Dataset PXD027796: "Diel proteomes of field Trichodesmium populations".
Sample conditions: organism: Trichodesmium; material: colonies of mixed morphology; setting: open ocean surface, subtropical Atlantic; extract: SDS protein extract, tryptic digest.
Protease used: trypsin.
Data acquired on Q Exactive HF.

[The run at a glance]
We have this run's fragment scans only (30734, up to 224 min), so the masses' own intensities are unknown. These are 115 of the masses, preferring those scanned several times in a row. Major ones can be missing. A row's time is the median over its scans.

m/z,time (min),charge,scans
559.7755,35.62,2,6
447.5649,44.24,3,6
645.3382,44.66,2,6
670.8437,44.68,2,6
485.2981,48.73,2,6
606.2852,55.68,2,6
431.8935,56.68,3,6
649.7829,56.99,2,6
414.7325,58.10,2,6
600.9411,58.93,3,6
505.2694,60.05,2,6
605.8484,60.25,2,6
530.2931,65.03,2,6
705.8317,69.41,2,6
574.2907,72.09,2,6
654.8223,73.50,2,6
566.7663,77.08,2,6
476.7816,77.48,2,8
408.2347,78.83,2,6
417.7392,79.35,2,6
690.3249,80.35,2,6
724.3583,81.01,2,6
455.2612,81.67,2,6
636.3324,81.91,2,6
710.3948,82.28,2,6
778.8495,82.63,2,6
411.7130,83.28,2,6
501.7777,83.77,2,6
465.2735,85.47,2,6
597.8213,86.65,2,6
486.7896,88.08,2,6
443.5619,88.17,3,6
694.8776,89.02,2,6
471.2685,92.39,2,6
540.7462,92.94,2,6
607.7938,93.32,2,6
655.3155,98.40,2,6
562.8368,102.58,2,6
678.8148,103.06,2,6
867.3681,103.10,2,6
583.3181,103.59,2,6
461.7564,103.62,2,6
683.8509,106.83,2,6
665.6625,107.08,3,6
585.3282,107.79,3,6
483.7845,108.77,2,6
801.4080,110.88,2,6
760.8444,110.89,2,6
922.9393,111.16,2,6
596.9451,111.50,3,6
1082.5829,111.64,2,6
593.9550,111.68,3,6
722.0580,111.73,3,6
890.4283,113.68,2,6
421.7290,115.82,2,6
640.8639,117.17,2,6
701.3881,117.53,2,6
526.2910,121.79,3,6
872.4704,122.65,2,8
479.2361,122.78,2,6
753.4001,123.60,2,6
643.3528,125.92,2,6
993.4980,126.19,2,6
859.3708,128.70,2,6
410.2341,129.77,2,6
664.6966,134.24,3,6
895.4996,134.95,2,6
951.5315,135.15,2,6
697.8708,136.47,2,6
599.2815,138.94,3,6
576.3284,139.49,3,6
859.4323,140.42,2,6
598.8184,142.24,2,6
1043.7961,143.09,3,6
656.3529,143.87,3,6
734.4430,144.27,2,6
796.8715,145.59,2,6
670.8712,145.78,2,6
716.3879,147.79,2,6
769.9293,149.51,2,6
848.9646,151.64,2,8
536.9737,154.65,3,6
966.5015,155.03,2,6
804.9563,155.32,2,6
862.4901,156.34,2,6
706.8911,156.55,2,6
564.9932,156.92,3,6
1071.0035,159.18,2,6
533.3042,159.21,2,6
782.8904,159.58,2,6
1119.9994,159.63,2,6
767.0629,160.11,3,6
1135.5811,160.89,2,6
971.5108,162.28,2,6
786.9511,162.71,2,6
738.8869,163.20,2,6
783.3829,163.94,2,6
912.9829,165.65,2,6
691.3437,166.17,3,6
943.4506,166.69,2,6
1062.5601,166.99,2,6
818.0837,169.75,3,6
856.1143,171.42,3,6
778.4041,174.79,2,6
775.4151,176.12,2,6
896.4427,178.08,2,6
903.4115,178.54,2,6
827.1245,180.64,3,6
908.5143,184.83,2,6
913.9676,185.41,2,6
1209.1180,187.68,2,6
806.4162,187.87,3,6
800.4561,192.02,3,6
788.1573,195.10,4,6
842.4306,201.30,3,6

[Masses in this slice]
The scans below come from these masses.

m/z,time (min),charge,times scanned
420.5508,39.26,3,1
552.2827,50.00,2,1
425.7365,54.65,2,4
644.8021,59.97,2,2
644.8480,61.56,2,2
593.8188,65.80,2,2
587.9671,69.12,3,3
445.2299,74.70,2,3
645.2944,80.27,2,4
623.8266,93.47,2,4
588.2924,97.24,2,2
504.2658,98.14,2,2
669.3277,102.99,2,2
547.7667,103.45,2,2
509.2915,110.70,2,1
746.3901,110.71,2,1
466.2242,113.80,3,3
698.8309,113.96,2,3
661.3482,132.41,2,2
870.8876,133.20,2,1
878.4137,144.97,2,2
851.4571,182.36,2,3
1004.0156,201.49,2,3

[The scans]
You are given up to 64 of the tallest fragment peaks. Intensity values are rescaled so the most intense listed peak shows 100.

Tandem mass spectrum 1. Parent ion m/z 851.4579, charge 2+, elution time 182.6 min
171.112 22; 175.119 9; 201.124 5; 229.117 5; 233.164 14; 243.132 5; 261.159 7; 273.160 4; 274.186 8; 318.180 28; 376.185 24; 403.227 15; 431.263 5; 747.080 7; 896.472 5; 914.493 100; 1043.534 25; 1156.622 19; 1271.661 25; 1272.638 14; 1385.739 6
Proposed peptides: no reliable match

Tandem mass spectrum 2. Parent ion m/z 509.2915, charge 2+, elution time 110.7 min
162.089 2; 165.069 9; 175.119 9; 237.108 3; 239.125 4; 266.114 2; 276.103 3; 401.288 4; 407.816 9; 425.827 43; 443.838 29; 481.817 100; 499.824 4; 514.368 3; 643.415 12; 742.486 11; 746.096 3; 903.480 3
Proposed peptides:
#1 M(ox)QVEILLR [confident]
Peaks accounted for:
162.089 2 "?"; 165.069 9 "?"; 175.119 9 "y1+"; 237.108 3 "?"; 239.125 4 "?"; 266.114 2 "?"; 276.103 3 "b2+"; 401.288 4 "y3+"; 407.816 9 "?"; 425.827 43 "?"; 443.838 29 "?"; 481.817 100 "?"; 499.824 4 "?"; 514.368 3 "y4+"; 643.415 12 "y5+"; 742.486 11 "y6+"; 746.096 3 "?"; 903.480 3 "?"

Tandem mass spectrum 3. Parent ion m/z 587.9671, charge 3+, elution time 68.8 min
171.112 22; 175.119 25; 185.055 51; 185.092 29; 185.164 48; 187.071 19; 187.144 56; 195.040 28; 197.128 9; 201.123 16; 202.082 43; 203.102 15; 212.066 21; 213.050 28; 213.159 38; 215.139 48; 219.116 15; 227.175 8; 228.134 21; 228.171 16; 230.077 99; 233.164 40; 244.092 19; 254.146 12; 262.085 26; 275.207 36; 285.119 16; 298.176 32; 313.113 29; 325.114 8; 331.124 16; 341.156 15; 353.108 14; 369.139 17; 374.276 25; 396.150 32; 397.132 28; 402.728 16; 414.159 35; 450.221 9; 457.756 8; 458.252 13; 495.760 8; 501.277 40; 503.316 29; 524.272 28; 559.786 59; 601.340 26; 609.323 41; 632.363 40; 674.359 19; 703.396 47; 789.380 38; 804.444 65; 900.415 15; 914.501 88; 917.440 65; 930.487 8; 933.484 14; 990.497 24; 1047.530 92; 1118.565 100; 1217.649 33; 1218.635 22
Proposed peptides: unknown

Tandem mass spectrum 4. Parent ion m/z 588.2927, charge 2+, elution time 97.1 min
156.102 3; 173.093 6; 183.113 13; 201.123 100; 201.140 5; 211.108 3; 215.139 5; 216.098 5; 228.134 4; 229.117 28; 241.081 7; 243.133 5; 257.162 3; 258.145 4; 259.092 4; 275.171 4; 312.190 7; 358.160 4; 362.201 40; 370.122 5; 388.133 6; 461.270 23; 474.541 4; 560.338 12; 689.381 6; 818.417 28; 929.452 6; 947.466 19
Proposed peptides:
#1 DLEEEVVSQK [confident]
Peaks accounted for:
156.102 3 "?"; 173.093 6 "?"; 183.113 13 "?"; 201.123 100 "a2+"; 201.140 5 "?"; 211.108 3 "b2-H2O+"; 215.139 5 "int. LE-CO"; 216.098 5 "int. SQ"; 228.134 4 "?"; 229.117 28 "b2+"; 241.081 7 "int. EE-H2O"; 243.133 5 "int. LE"; 257.162 3 "y2-H2O+"; 258.145 4 "y2-NH3+"; 259.092 4 "int. EE"; 275.171 4 "y2+"; 312.190 7 "?"; 358.160 4 "b3+"; 362.201 40 "y3+"; 370.122 5 "int. EEE-H2O"; 388.133 6 "int. EEE"; 461.270 23 "y4+"; 474.541 4 "?"; 560.338 12 "y5+"; 689.381 6 "y6+"; 818.417 28 "y7+"; 929.452 6 "y8-H2O+"; 947.466 19 "y8+"

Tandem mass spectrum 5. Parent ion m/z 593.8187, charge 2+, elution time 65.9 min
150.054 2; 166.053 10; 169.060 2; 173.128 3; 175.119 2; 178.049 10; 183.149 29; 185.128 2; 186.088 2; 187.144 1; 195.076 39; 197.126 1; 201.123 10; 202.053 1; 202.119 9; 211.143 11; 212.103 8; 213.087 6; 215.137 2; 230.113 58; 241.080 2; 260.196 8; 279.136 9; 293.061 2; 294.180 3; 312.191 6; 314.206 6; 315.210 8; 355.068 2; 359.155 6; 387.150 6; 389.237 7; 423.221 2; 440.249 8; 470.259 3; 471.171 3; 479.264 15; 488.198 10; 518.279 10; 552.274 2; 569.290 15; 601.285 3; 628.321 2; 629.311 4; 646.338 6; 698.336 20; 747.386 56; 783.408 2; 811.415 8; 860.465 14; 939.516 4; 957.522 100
Proposed peptides:
#1 TQPITQEELK [confident]
Peaks accounted for:
150.054 2 "?"; 166.053 10 "?"; 169.060 2 "?"; 173.128 3 "?"; 175.119 2 "?"; 178.049 10 "?"; 183.149 29 "int. PI-CO"; 185.128 2 "?"; 186.088 2 "?"; 187.144 1 "int. IT-CO"; 195.076 39 "?"; 197.126 1 "int. IT-H2O"; 201.123 10 "?"; 202.053 1 "?"; 202.119 9 "a2+"; 211.143 11 "int. PI"; 212.103 8 "b2-H2O+"; 213.087 6 "b2-NH3+"; 215.137 2 "int. IT"; 230.113 58 "b2+"; 241.080 2 "?"; 260.196 8 "y2+"; 279.136 9 "?"; 293.061 2 "?"; 294.180 3 "int. PIT-H2O"; 312.191 6 "int. PIT"; 314.206 6 "?"; 315.210 8 "?"; 355.068 2 "?"; 359.155 6 "int. TQE"; 387.150 6 "int. QEE"; 389.237 7 "y3+"; 423.221 2 "b4-NH3+"; 440.249 8 "b4+"; 470.259 3 "y8-H2O++"; 471.171 3 "?"; 479.264 15 "y8++"; 488.198 10 "int. TQEE"; 518.279 10 "y4+"; 552.274 2 "?"; 569.290 15 "int. PITQE"; 601.285 3 "?"; 628.321 2 "?"; 629.311 4 "y5-NH3+"; 646.338 6 "y5+"; 698.336 20 "int. PITQEE"; 747.386 56 "y6+"; 783.408 2 "?"; 811.415 8 "?"; 860.465 14 "y7+"; 939.516 4 "y8-H2O+"; 957.522 100 "y8+"

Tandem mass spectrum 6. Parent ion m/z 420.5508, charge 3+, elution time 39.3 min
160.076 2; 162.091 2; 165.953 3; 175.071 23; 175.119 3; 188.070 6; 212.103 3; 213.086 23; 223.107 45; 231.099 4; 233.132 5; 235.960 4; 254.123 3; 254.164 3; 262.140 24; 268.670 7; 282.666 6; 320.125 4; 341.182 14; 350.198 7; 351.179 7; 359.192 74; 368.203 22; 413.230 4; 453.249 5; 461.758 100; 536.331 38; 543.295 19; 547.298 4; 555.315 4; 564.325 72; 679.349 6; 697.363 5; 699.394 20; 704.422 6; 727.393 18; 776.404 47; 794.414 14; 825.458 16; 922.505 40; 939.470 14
Proposed peptides:
#1 SSYPNRPVPDK [confident]
Peaks accounted for:
160.076 2 "?"; 162.091 2 "?"; 165.953 3 "?"; 175.071 23 "b2+"; 175.119 3 "?"; 188.070 6 "?"; 212.103 3 "int. PN"; 213.086 23 "int. PD"; 223.107 45 "?"; 231.099 4 "?"; 233.132 5 "?"; 235.960 4 "?"; 254.123 3 "?"; 254.164 3 "?"; 262.140 24 "y2+"; 268.670 7 "?"; 282.666 6 "?"; 320.125 4 "b3-H2O+"; 341.182 14 "y3-H2O+"; 350.198 7 "?"; 351.179 7 "?"; 359.192 74 "y3+"; 368.203 22 "int. PNR"; 413.230 4 "y7++"; 453.249 5 "y8-NH3++"; 461.758 100 "y8++"; 536.331 38 "?"; 543.295 19 "y9++"; 547.298 4 "?"; 555.315 4 "y5+"; 564.325 72 "int. PNRPV"; 679.349 6 "?"; 697.363 5 "?"; 699.394 20 "?"; 704.422 6 "?"; 727.393 18 "?"; 776.404 47 "?"; 794.414 14 "?"; 825.458 16 "y7+"; 922.505 40 "y8+"; 939.470 14 "?"

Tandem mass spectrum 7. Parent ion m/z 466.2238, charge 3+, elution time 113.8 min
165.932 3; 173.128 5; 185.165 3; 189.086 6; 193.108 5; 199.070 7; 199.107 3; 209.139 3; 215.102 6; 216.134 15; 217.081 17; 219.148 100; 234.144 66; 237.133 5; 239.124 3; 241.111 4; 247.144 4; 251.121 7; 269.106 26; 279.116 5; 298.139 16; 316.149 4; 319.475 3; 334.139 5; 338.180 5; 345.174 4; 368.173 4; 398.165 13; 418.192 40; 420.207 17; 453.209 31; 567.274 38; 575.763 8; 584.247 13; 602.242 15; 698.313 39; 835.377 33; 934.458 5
Proposed peptides:
#1 FVDTVHMFGESK [confident]
Peaks accounted for:
165.932 3 "?"; 173.128 5 "?"; 185.165 3 "?"; 189.086 6 "int. DT-CO"; 193.108 5 "?"; 199.070 7 "int. DT-H2O"; 199.107 3 "?"; 209.139 3 "int. VH-CO"; 215.102 6 "int. VD"; 216.134 15 "y2-H2O+"; 217.081 17 "int. DT"; 219.148 100 "a2+"; 234.144 66 "y2+"; 237.133 5 "int. VH"; 239.124 3 "?"; 241.111 4 "int. HM-CO"; 247.144 4 "b2+"; 251.121 7 "int. MF-CO"; 269.106 26 "int. HM"; 279.116 5 "int. MF"; 298.139 16 "int. VDT-H2O"; 316.149 4 "int. VDT"; 319.475 3 "?"; 334.139 5 "int. FGE"; 338.180 5 "int. TVH"; 345.174 4 "y3-H2O+"; 368.173 4 "int. VHM"; 398.165 13 "?"; 418.192 40 "y7++"; 420.207 17 "y4+"; 453.209 31 "int. DTVH"; 567.274 38 "y5+"; 575.763 8 "y10++"; 584.247 13 "?"; 602.242 15 "?"; 698.313 39 "y6+"; 835.377 33 "y7+"; 934.458 5 "y8+"

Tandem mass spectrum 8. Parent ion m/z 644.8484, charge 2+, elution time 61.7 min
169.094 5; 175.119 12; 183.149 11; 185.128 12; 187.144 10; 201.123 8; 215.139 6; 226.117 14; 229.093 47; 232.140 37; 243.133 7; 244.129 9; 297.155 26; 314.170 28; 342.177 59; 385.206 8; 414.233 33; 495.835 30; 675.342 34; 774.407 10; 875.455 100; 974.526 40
Proposed peptides: unidentified

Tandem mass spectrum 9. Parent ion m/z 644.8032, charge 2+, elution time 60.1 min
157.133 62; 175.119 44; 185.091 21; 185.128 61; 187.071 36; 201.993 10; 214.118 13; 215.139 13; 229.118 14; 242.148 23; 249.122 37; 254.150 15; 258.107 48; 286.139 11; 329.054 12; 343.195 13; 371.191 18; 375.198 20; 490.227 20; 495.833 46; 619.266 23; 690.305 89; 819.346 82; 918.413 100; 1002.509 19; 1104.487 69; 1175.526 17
Proposed peptides:
#1 LAGEVEAEDAER [confident]
Peaks accounted for:
157.133 62 "a2+"; 175.119 44 "y1+"; 185.091 21 "?"; 185.128 61 "b2+"; 187.071 36 "int. GE"; 201.993 10 "?"; 214.118 13 "?"; 215.139 13 "?"; 229.118 14 "int. EV"; 242.148 23 "b3+"; 249.122 37 "?"; 254.150 15 "?"; 258.107 48 "int. AGE"; 286.139 11 "int. GEV"; 329.054 12 "?"; 343.195 13 "a4+"; 371.191 18 "b4+"; 375.198 20 "y3+"; 490.227 20 "y4+"; 495.833 46 "?"; 619.266 23 "y5+"; 690.305 89 "y6+"; 819.346 82 "y7+"; 918.413 100 "y8+"; 1002.509 19 "?"; 1104.487 69 "y10+"; 1175.526 17 "y11+"

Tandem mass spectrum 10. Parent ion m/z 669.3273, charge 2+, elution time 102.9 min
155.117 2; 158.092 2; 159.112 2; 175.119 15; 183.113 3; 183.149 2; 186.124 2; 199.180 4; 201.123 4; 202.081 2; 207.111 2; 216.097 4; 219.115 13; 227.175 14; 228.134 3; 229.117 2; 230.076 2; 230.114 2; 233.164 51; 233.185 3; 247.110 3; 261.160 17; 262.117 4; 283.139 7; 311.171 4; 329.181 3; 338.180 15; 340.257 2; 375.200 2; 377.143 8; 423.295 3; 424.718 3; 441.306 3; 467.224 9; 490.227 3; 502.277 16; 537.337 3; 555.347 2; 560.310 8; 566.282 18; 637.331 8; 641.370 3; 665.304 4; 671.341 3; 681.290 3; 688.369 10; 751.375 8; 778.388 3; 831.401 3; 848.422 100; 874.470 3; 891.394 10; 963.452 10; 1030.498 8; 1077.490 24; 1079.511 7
Proposed peptides:
#1 LFNDPNAVEYR [confident]
Peaks accounted for:
155.117 2 "?"; 158.092 2 "y1-NH3+"; 159.112 2 "?"; 175.119 15 "y1+"; 183.113 3 "?"; 183.149 2 "?"; 186.124 2 "?"; 199.180 4 "?"; 201.123 4 "int. VE-CO"; 202.081 2 "int. ND-CO"; 207.111 2 "?"; 216.097 4 "?"; 219.115 13 "?"; 227.175 14 "?"; 228.134 3 "?"; 229.117 2 "int. VE"; 230.076 2 "int. ND"; 230.114 2 "?"; 233.164 51 "a2+"; 233.185 3 "?"; 247.110 3 "?"; 261.160 17 "b2+"; 262.117 4 "int. FN"; 283.139 7 "int. PNA"; 311.171 4 "?"; 329.181 3 "?"; 338.180 15 "y2+"; 340.257 2 "?"; 375.200 2 "b3+"; 377.143 8 "int. FND"; 423.295 3 "?"; 424.718 3 "y7++"; 441.306 3 "?"; 467.224 9 "y3+"; 490.227 3 "b4+"; 502.277 16 "?"; 537.337 3 "?"; 555.347 2 "?"; 560.310 8 "?"; 566.282 18 "y4+"; 637.331 8 "y5+"; 641.370 3 "?"; 665.304 4 "?"; 671.341 3 "?"; 681.290 3 "?"; 688.369 10 "?"; 751.375 8 "y6+"; 778.388 3 "?"; 831.401 3 "y7-NH3+"; 848.422 100 "y7+"; 874.470 3 "?"; 891.394 10 "?"; 963.452 10 "y8+"; 1030.498 8 "?"; 1077.490 24 "y9+"; 1079.511 7 "?"

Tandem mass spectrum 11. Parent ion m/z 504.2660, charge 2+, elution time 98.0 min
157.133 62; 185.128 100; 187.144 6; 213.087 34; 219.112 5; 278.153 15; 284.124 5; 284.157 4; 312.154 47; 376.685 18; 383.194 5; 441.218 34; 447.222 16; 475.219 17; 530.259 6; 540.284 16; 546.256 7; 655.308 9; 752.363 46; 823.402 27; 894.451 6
Proposed peptides:
#1 LAAPDVYMK [confident]
Peaks accounted for:
157.133 62 "a2+"; 185.128 100 "b2+"; 187.144 6 "?"; 213.087 34 "int. PD"; 219.112 5 "?"; 278.153 15 "y2+"; 284.124 5 "int. APD"; 284.157 4 "?"; 312.154 47 "int. PDV"; 376.685 18 "y6++"; 383.194 5 "int. APDV"; 441.218 34 "y3+"; 447.222 16 "?"; 475.219 17 "int. PDVY"; 530.259 6 "?"; 540.284 16 "y4+"; 546.256 7 "?"; 655.308 9 "y5+"; 752.363 46 "y6+"; 823.402 27 "y7+"; 894.451 6 "?"

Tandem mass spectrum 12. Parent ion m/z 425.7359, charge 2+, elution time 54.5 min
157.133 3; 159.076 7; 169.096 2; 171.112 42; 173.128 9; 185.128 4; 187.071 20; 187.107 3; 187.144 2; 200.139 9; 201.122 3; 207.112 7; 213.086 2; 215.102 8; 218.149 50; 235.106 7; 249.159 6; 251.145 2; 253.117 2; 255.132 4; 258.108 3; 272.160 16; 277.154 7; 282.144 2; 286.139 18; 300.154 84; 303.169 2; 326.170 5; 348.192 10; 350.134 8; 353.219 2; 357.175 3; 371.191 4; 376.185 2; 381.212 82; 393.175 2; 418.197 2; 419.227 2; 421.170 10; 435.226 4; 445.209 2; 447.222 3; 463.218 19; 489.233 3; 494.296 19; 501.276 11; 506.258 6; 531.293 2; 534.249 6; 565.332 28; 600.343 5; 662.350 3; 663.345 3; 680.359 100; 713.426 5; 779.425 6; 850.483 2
Proposed peptides:
#1 AVDAIYAK [confident]
Peaks accounted for:
157.133 3 "int. AI-CO"; 159.076 7 "int. DA-CO"; 169.096 2 "?"; 171.112 42 "b2+"; 173.128 9 "?"; 185.128 4 "int. AI"; 187.071 20 "int. DA"; 187.107 3 "int. VD-CO"; 187.144 2 "?"; 200.139 9 "y2-H2O+"; 201.122 3 "y2-NH3+"; 207.112 7 "int. YA-CO"; 213.086 2 "?"; 215.102 8 "int. VD"; 218.149 50 "y2+"; 235.106 7 "int. YA"; 249.159 6 "int. IY-CO"; 251.145 2 "?"; 253.117 2 "?"; 255.132 4 "?"; 258.108 3 "?"; 272.160 16 "?"; 277.154 7 "int. IY"; 282.144 2 "?"; 286.139 18 "b3+"; 300.154 84 "int. DAI"; 303.169 2 "?"; 326.170 5 "?"; 348.192 10 "int. AIY"; 350.134 8 "?"; 353.219 2 "?"; 357.175 3 "b4+"; 371.191 4 "?"; 376.185 2 "?"; 381.212 82 "y3+"; 393.175 2 "?"; 418.197 2 "?"; 419.227 2 "int. AIYA"; 421.170 10 "?"; 435.226 4 "?"; 445.209 2 "?"; 447.222 3 "?"; 463.218 19 "int. DAIY"; 489.233 3 "?"; 494.296 19 "y4+"; 501.276 11 "?"; 506.258 6 "?"; 531.293 2 "?"; 534.249 6 "?"; 565.332 28 "y5+"; 600.343 5 "?"; 662.350 3 "y6-H2O+"; 663.345 3 "?"; 680.359 100 "y6+"; 713.426 5 "?"; 779.425 6 "y7+"; 850.483 2 "?"

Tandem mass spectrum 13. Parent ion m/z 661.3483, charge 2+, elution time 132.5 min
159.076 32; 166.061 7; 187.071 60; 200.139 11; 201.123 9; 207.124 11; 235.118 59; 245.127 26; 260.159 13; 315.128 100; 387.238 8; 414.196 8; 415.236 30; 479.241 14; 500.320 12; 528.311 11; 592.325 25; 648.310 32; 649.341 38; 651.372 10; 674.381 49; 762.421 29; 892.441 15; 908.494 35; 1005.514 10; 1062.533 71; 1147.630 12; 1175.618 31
Proposed peptides:
#1 GEQVPHPFIGIQ [confident]
Peaks accounted for:
159.076 32 "a2+"; 166.061 7 "?"; 187.071 60 "b2+"; 200.139 11 "?"; 201.123 9 "?"; 207.124 11 "int. PH-CO"; 235.118 59 "int. PH"; 245.127 26 "int. PF"; 260.159 13 "y2+"; 315.128 100 "b3+"; 387.238 8 "?"; 414.196 8 "b4+"; 415.236 30 "int. PFIG"; 479.241 14 "int. PHPF"; 500.320 12 "?"; 528.311 11 "?"; 592.325 25 "int. PHPFI"; 648.310 32 "b6+"; 649.341 38 "int. PHPFIG"; 651.372 10 "?"; 674.381 49 "y6+"; 762.421 29 "?"; 892.441 15 "?"; 908.494 35 "y8+"; 1005.514 10 "b9+"; 1062.533 71 "b10+"; 1147.630 12 "?"; 1175.618 31 "b11+"

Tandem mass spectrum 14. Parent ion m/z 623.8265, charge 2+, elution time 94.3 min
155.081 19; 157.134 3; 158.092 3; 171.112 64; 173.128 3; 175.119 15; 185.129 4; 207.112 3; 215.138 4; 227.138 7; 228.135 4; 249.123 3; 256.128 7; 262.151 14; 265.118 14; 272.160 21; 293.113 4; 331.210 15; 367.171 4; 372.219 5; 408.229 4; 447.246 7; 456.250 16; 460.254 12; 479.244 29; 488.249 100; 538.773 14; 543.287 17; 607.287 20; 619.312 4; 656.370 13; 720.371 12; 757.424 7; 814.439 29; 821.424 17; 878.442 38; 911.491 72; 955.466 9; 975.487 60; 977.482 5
Proposed peptides:
#1 GITPGTLM(ox)EGVR [confident]
Peaks accounted for:
155.081 19 "int. PG"; 157.134 3 "?"; 158.092 3 "y1-NH3+"; 171.112 64 "b2+"; 173.128 3 "?"; 175.119 15 "y1+"; 185.129 4 "?"; 207.112 3 "?"; 215.138 4 "int. IT"; 227.138 7 "?"; 228.135 4 "?"; 249.123 3 "?"; 256.128 7 "int. TPG"; 262.151 14 "?"; 265.118 14 "?"; 272.160 21 "b3+"; 293.113 4 "?"; 331.210 15 "y3+"; 367.171 4 "?"; 372.219 5 "?"; 408.229 4 "b5-H2O+"; 447.246 7 "?"; 456.250 16 "y9-CH4SO++"; 460.254 12 "y4+"; 479.244 29 "y9-H2O++"; 488.249 100 "y9++"; 538.773 14 "y10++"; 543.287 17 "y5-CH4SO+"; 607.287 20 "y5+"; 619.312 4 "?"; 656.370 13 "y6-CH4SO+"; 720.371 12 "y6+"; 757.424 7 "y7-CH4SO+"; 814.439 29 "y8-CH4SO+"; 821.424 17 "y7+"; 878.442 38 "y8+"; 911.491 72 "y9-CH4SO+"; 955.466 9 "b10-H2O+"; 975.487 60 "y9+"; 977.482 5 "?"

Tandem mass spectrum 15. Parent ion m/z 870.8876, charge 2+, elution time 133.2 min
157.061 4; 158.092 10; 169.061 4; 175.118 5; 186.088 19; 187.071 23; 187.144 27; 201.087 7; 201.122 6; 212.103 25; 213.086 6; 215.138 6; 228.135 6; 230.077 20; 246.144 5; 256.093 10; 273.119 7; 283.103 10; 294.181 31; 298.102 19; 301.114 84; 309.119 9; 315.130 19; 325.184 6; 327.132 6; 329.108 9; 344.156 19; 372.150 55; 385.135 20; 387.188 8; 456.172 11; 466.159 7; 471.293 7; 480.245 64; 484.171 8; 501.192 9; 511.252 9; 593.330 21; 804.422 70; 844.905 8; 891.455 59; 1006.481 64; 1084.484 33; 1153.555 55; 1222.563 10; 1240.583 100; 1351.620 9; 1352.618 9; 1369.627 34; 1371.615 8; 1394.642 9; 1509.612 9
Proposed peptides:
#1 ADNAESFDSPNLGEFK [confident]
Peaks accounted for:
157.061 4 "?"; 158.092 10 "int. NA-CO"; 169.061 4 "b2-H2O+"; 175.118 5 "?"; 186.088 19 "int. NA"; 187.071 23 "b2+"; 187.144 27 "?"; 201.087 7 "int. AE"; 201.122 6 "?"; 212.103 25 "int. PN"; 213.086 6 "?"; 215.138 6 "?"; 228.135 6 "int. NL"; 230.077 20 "int. DN"; 246.144 5 "?"; 256.093 10 "?"; 273.119 7 "a3+"; 283.103 10 "b3-H2O+"; 294.181 31 "y2+"; 298.102 19 "?"; 301.114 84 "b3+"; 309.119 9 "?"; 315.130 19 "int. NAE"; 325.184 6 "int. PNL"; 327.132 6 "?"; 329.108 9 "?"; 344.156 19 "a4+"; 372.150 55 "b4+"; 385.135 20 "?"; 387.188 8 "?"; 456.172 11 "?"; 466.159 7 "?"; 471.293 7 "?"; 480.245 64 "y4+"; 484.171 8 "b5-NH3+"; 501.192 9 "b5+"; 511.252 9 "int. PNLGE"; 593.330 21 "y5+"; 804.422 70 "y7+"; 844.905 8 "?"; 891.455 59 "y8+"; 1006.481 64 "y9+"; 1084.484 33 "?"; 1153.555 55 "y10+"; 1222.563 10 "y11-H2O+"; 1240.583 100 "y11+"; 1351.620 9 "y12-H2O+"; 1352.618 9 "y12-H2O+ isotope"; 1369.627 34 "y12+"; 1371.615 8 "?"; 1394.642 9 "?"; 1509.612 9 "?"

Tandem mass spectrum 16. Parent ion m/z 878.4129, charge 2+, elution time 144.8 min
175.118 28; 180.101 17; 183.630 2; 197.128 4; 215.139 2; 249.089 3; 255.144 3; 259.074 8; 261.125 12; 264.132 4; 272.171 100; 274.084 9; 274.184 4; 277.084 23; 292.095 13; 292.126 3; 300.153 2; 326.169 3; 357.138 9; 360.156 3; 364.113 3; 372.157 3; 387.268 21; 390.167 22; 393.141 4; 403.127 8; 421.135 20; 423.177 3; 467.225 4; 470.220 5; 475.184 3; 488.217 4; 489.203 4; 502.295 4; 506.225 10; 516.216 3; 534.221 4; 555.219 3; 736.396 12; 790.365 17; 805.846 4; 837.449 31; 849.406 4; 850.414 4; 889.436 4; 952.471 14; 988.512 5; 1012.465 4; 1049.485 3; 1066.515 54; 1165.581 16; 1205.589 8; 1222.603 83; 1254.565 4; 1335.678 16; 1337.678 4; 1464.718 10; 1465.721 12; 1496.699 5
Proposed peptides: no peptide assigned

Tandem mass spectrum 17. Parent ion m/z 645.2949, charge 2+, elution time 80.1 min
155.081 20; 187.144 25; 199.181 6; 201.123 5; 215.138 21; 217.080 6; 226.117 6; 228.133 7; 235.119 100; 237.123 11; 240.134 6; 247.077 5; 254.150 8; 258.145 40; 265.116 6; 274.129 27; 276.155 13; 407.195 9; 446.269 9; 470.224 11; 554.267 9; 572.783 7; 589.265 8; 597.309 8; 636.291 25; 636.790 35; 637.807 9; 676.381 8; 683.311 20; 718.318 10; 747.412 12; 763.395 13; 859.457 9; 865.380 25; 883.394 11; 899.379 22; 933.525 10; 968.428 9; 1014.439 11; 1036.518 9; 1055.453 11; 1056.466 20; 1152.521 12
Proposed peptides:
#1 HPGVTDEFMEK [confident]
Peaks accounted for:
155.081 20 "int. PG"; 187.144 25 "?"; 199.181 6 "?"; 201.123 5 "int. VT"; 215.138 21 "?"; 217.080 6 "int. TD"; 226.117 6 "?"; 228.133 7 "?"; 235.119 100 "b2+"; 237.123 11 "?"; 240.134 6 "?"; 247.077 5 "?"; 254.150 8 "int. PGV"; 258.145 40 "y2-H2O+"; 265.116 6 "?"; 274.129 27 "b3-H2O+"; 276.155 13 "y2+"; 407.195 9 "y3+"; 446.269 9 "?"; 470.224 11 "int. PGVTD"; 554.267 9 "y4+"; 572.783 7 "?"; 589.265 8 "b6-H2O+"; 597.309 8 "?"; 636.291 25 "parent-H2O++"; 636.790 35 "parent-NH3++"; 637.807 9 "?"; 676.381 8 "?"; 683.311 20 "y5+"; 718.318 10 "b7-H2O+"; 747.412 12 "?"; 763.395 13 "?"; 859.457 9 "?"; 865.380 25 "b8-H2O+"; 883.394 11 "b8+"; 899.379 22 "y7+"; 933.525 10 "?"; 968.428 9 "?"; 1014.439 11 "b9+"; 1036.518 9 "?"; 1055.453 11 "?"; 1056.466 20 "?"; 1152.521 12 "y10+"

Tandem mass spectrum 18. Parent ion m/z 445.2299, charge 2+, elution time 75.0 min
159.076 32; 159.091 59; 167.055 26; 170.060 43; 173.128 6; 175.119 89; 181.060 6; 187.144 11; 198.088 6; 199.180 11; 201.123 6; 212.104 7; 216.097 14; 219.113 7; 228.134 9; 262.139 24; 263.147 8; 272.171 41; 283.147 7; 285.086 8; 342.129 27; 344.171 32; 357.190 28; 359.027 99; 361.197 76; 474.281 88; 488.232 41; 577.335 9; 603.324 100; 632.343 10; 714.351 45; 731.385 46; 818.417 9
Proposed peptides: unassigned

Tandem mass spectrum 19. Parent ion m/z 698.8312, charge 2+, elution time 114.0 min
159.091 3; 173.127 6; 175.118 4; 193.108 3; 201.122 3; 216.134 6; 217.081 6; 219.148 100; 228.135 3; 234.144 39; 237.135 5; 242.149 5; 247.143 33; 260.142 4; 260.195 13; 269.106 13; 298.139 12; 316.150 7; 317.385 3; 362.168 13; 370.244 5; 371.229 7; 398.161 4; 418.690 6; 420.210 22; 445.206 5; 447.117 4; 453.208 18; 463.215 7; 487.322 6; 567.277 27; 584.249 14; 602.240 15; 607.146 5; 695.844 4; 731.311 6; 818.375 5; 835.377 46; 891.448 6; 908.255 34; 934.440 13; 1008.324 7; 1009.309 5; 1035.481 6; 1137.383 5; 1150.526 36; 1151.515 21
Same neutral mass as scan 7, in a different charge state and at about the same time. The peaks in common include that scan's b2+, y2+, y4+, y5+, y7+ and y8+.
Proposed peptides:
#1 FVDTVHMFGESK [confident]
Peaks accounted for:
159.091 3 "?"; 173.127 6 "int. TV-CO"; 175.118 4 "?"; 193.108 3 "?"; 201.122 3 "int. TV"; 216.134 6 "y2-H2O+"; 217.081 6 "int. DT"; 219.148 100 "a2+"; 228.135 3 "?"; 234.144 39 "y2+"; 237.135 5 "int. VH"; 242.149 5 "?"; 247.143 33 "b2+"; 260.142 4 "?"; 260.195 13 "?"; 269.106 13 "int. HM"; 298.139 12 "int. VDT-H2O"; 316.150 7 "int. VDT"; 317.385 3 "?"; 362.168 13 "b3+"; 370.244 5 "?"; 371.229 7 "?"; 398.161 4 "?"; 418.690 6 "?"; 420.210 22 "y4+"; 445.206 5 "b4-H2O+"; 447.117 4 "?"; 453.208 18 "int. DTVH"; 463.215 7 "b4+"; 487.322 6 "?"; 567.277 27 "y5+"; 584.249 14 "?"; 602.240 15 "?"; 607.146 5 "?"; 695.844 4 "?"; 731.311 6 "?"; 818.375 5 "?"; 835.377 46 "y7+"; 891.448 6 "?"; 908.255 34 "?"; 934.440 13 "y8+"; 1008.324 7 "?"; 1009.309 5 "?"; 1035.481 6 "y9+"; 1137.383 5 "?"; 1150.526 36 "y10+"; 1151.515 21 "?"

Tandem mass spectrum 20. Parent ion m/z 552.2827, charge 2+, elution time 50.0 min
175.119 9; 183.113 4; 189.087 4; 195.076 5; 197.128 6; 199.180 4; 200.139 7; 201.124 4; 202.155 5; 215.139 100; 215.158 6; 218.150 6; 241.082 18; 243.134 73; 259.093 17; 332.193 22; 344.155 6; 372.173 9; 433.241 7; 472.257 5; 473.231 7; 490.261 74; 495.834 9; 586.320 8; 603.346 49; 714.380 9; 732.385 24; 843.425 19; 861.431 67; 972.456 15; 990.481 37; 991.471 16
Proposed peptides: not identified

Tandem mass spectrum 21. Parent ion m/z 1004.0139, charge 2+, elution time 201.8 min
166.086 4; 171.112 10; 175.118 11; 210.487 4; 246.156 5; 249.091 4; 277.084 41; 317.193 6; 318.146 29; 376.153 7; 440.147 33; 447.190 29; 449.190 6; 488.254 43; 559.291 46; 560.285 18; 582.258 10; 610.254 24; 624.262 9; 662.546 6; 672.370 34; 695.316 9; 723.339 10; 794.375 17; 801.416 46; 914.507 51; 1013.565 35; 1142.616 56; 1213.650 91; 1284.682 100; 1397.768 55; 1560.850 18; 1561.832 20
Proposed peptides:
#1 AVM(ox)EYLAAEVLELAGNAAR [confident]
Peaks accounted for:
166.086 4 "?"; 171.112 10 "b2+"; 175.118 11 "y1+"; 210.487 4 "?"; 246.156 5 "y2+"; 249.091 4 "int. M(ox)E-CO"; 277.084 41 "int. M(ox)E"; 317.193 6 "y3+"; 318.146 29 "b3+"; 376.153 7 "int. VM(ox)E"; 440.147 33 "int. M(ox)EY"; 447.190 29 "b4+"; 449.190 6 "?"; 488.254 43 "y5+"; 559.291 46 "y6+"; 560.285 18 "?"; 582.258 10 "a5+"; 610.254 24 "b5+"; 624.262 9 "?"; 662.546 6 "?"; 672.370 34 "y7+"; 695.316 9 "?"; 723.339 10 "b6+"; 794.375 17 "b7+"; 801.416 46 "y8+"; 914.507 51 "y9+"; 1013.565 35 "y10+"; 1142.616 56 "y11+"; 1213.650 91 "y12+"; 1284.682 100 "y13+"; 1397.768 55 "y14+"; 1560.850 18 "y15+"; 1561.832 20 "?"

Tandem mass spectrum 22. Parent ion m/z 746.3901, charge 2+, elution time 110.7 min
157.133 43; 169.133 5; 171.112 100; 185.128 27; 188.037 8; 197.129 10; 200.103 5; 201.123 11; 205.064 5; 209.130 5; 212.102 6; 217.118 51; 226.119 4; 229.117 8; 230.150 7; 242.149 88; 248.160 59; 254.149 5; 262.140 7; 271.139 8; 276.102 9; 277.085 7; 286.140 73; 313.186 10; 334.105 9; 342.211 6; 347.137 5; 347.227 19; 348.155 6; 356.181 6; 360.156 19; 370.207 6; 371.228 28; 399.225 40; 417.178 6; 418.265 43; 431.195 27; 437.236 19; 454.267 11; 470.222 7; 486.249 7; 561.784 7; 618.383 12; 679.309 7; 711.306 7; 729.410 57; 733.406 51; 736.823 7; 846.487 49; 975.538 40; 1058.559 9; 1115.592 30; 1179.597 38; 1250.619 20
Proposed peptides:
#1 AVAAGM(ox)ELDSIAVTK [confident]
Peaks accounted for:
157.133 43 "int. IA-CO"; 169.133 5 "?"; 171.112 100 "b2+"; 185.128 27 "int. IA"; 188.037 8 "?"; 197.129 10 "?"; 200.103 5 "int. AAG"; 201.123 11 "int. SI"; 205.064 5 "int. GM(ox)"; 209.130 5 "?"; 212.102 6 "?"; 217.118 51 "?"; 226.119 4 "?"; 229.117 8 "int. LD"; 230.150 7 "y2-H2O+"; 242.149 88 "b3+"; 248.160 59 "y2+"; 254.149 5 "?"; 262.140 7 "?"; 271.139 8 "?"; 276.102 9 "int. AGM(ox)"; 277.085 7 "int. M(ox)E"; 286.140 73 "?"; 313.186 10 "b4+"; 334.105 9 "int. GM(ox)E"; 342.211 6 "a5+"; 347.137 5 "int. AAGM(ox)"; 347.227 19 "y3+"; 348.155 6 "?"; 356.181 6 "?"; 360.156 19 "?"; 370.207 6 "b5+"; 371.228 28 "int. SIAV"; 399.225 40 "?"; 417.178 6 "?"; 418.265 43 "y4+"; 431.195 27 "?"; 437.236 19 "?"; 454.267 11 "?"; 470.222 7 "?"; 486.249 7 "?"; 561.784 7 "y10++"; 618.383 12 "y6+"; 679.309 7 "?"; 711.306 7 "?"; 729.410 57 "?"; 733.406 51 "y7+"; 736.823 7 "?"; 846.487 49 "y8+"; 975.538 40 "y9+"; 1058.559 9 "?"; 1115.592 30 "y11-CH4SO+"; 1179.597 38 "y11+"; 1250.619 20 "y12+"

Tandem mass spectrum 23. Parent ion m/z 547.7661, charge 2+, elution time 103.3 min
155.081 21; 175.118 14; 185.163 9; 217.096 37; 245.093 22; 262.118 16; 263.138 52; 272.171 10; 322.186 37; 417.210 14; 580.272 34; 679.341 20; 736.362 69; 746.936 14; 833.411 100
Proposed peptides:
#1 FNPGVEEFR [confident]
Peaks accounted for:
155.081 21 "int. PG"; 175.118 14 "y1+"; 185.163 9 "?"; 217.096 37 "?"; 245.093 22 "b2-NH3+"; 262.118 16 "b2+"; 263.138 52 "?"; 272.171 10 "?"; 322.186 37 "y2+"; 417.210 14 "y7++"; 580.272 34 "y4+"; 679.341 20 "y5+"; 736.362 69 "y6+"; 746.936 14 "?"; 833.411 100 "y7+"

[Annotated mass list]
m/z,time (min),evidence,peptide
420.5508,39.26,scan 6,SSYPNRPVPDK
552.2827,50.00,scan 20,unknown
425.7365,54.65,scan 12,AVDAIYAK
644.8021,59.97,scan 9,LAGEVEAEDAER
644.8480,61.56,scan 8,unknown
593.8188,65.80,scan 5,TQPITQEELK
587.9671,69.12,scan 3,unknown
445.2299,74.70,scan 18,unknown
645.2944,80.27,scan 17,HPGVTDEFMEK
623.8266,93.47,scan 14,GITPGTLM(ox)EGVR
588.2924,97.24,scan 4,DLEEEVVSQK
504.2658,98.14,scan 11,LAAPDVYMK
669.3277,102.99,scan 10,LFNDPNAVEYR
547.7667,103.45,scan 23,FNPGVEEFR
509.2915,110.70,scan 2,M(ox)QVEILLR
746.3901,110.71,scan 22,AVAAGM(ox)ELDSIAVTK
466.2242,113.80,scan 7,FVDTVHMFGESK
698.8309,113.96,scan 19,FVDTVHMFGESK
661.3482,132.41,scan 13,GEQVPHPFIGIQ
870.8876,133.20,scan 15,ADNAESFDSPNLGEFK
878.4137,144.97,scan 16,unknown
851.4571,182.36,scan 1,unknown
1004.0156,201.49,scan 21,AVM(ox)EYLAAEVLELAGNAAR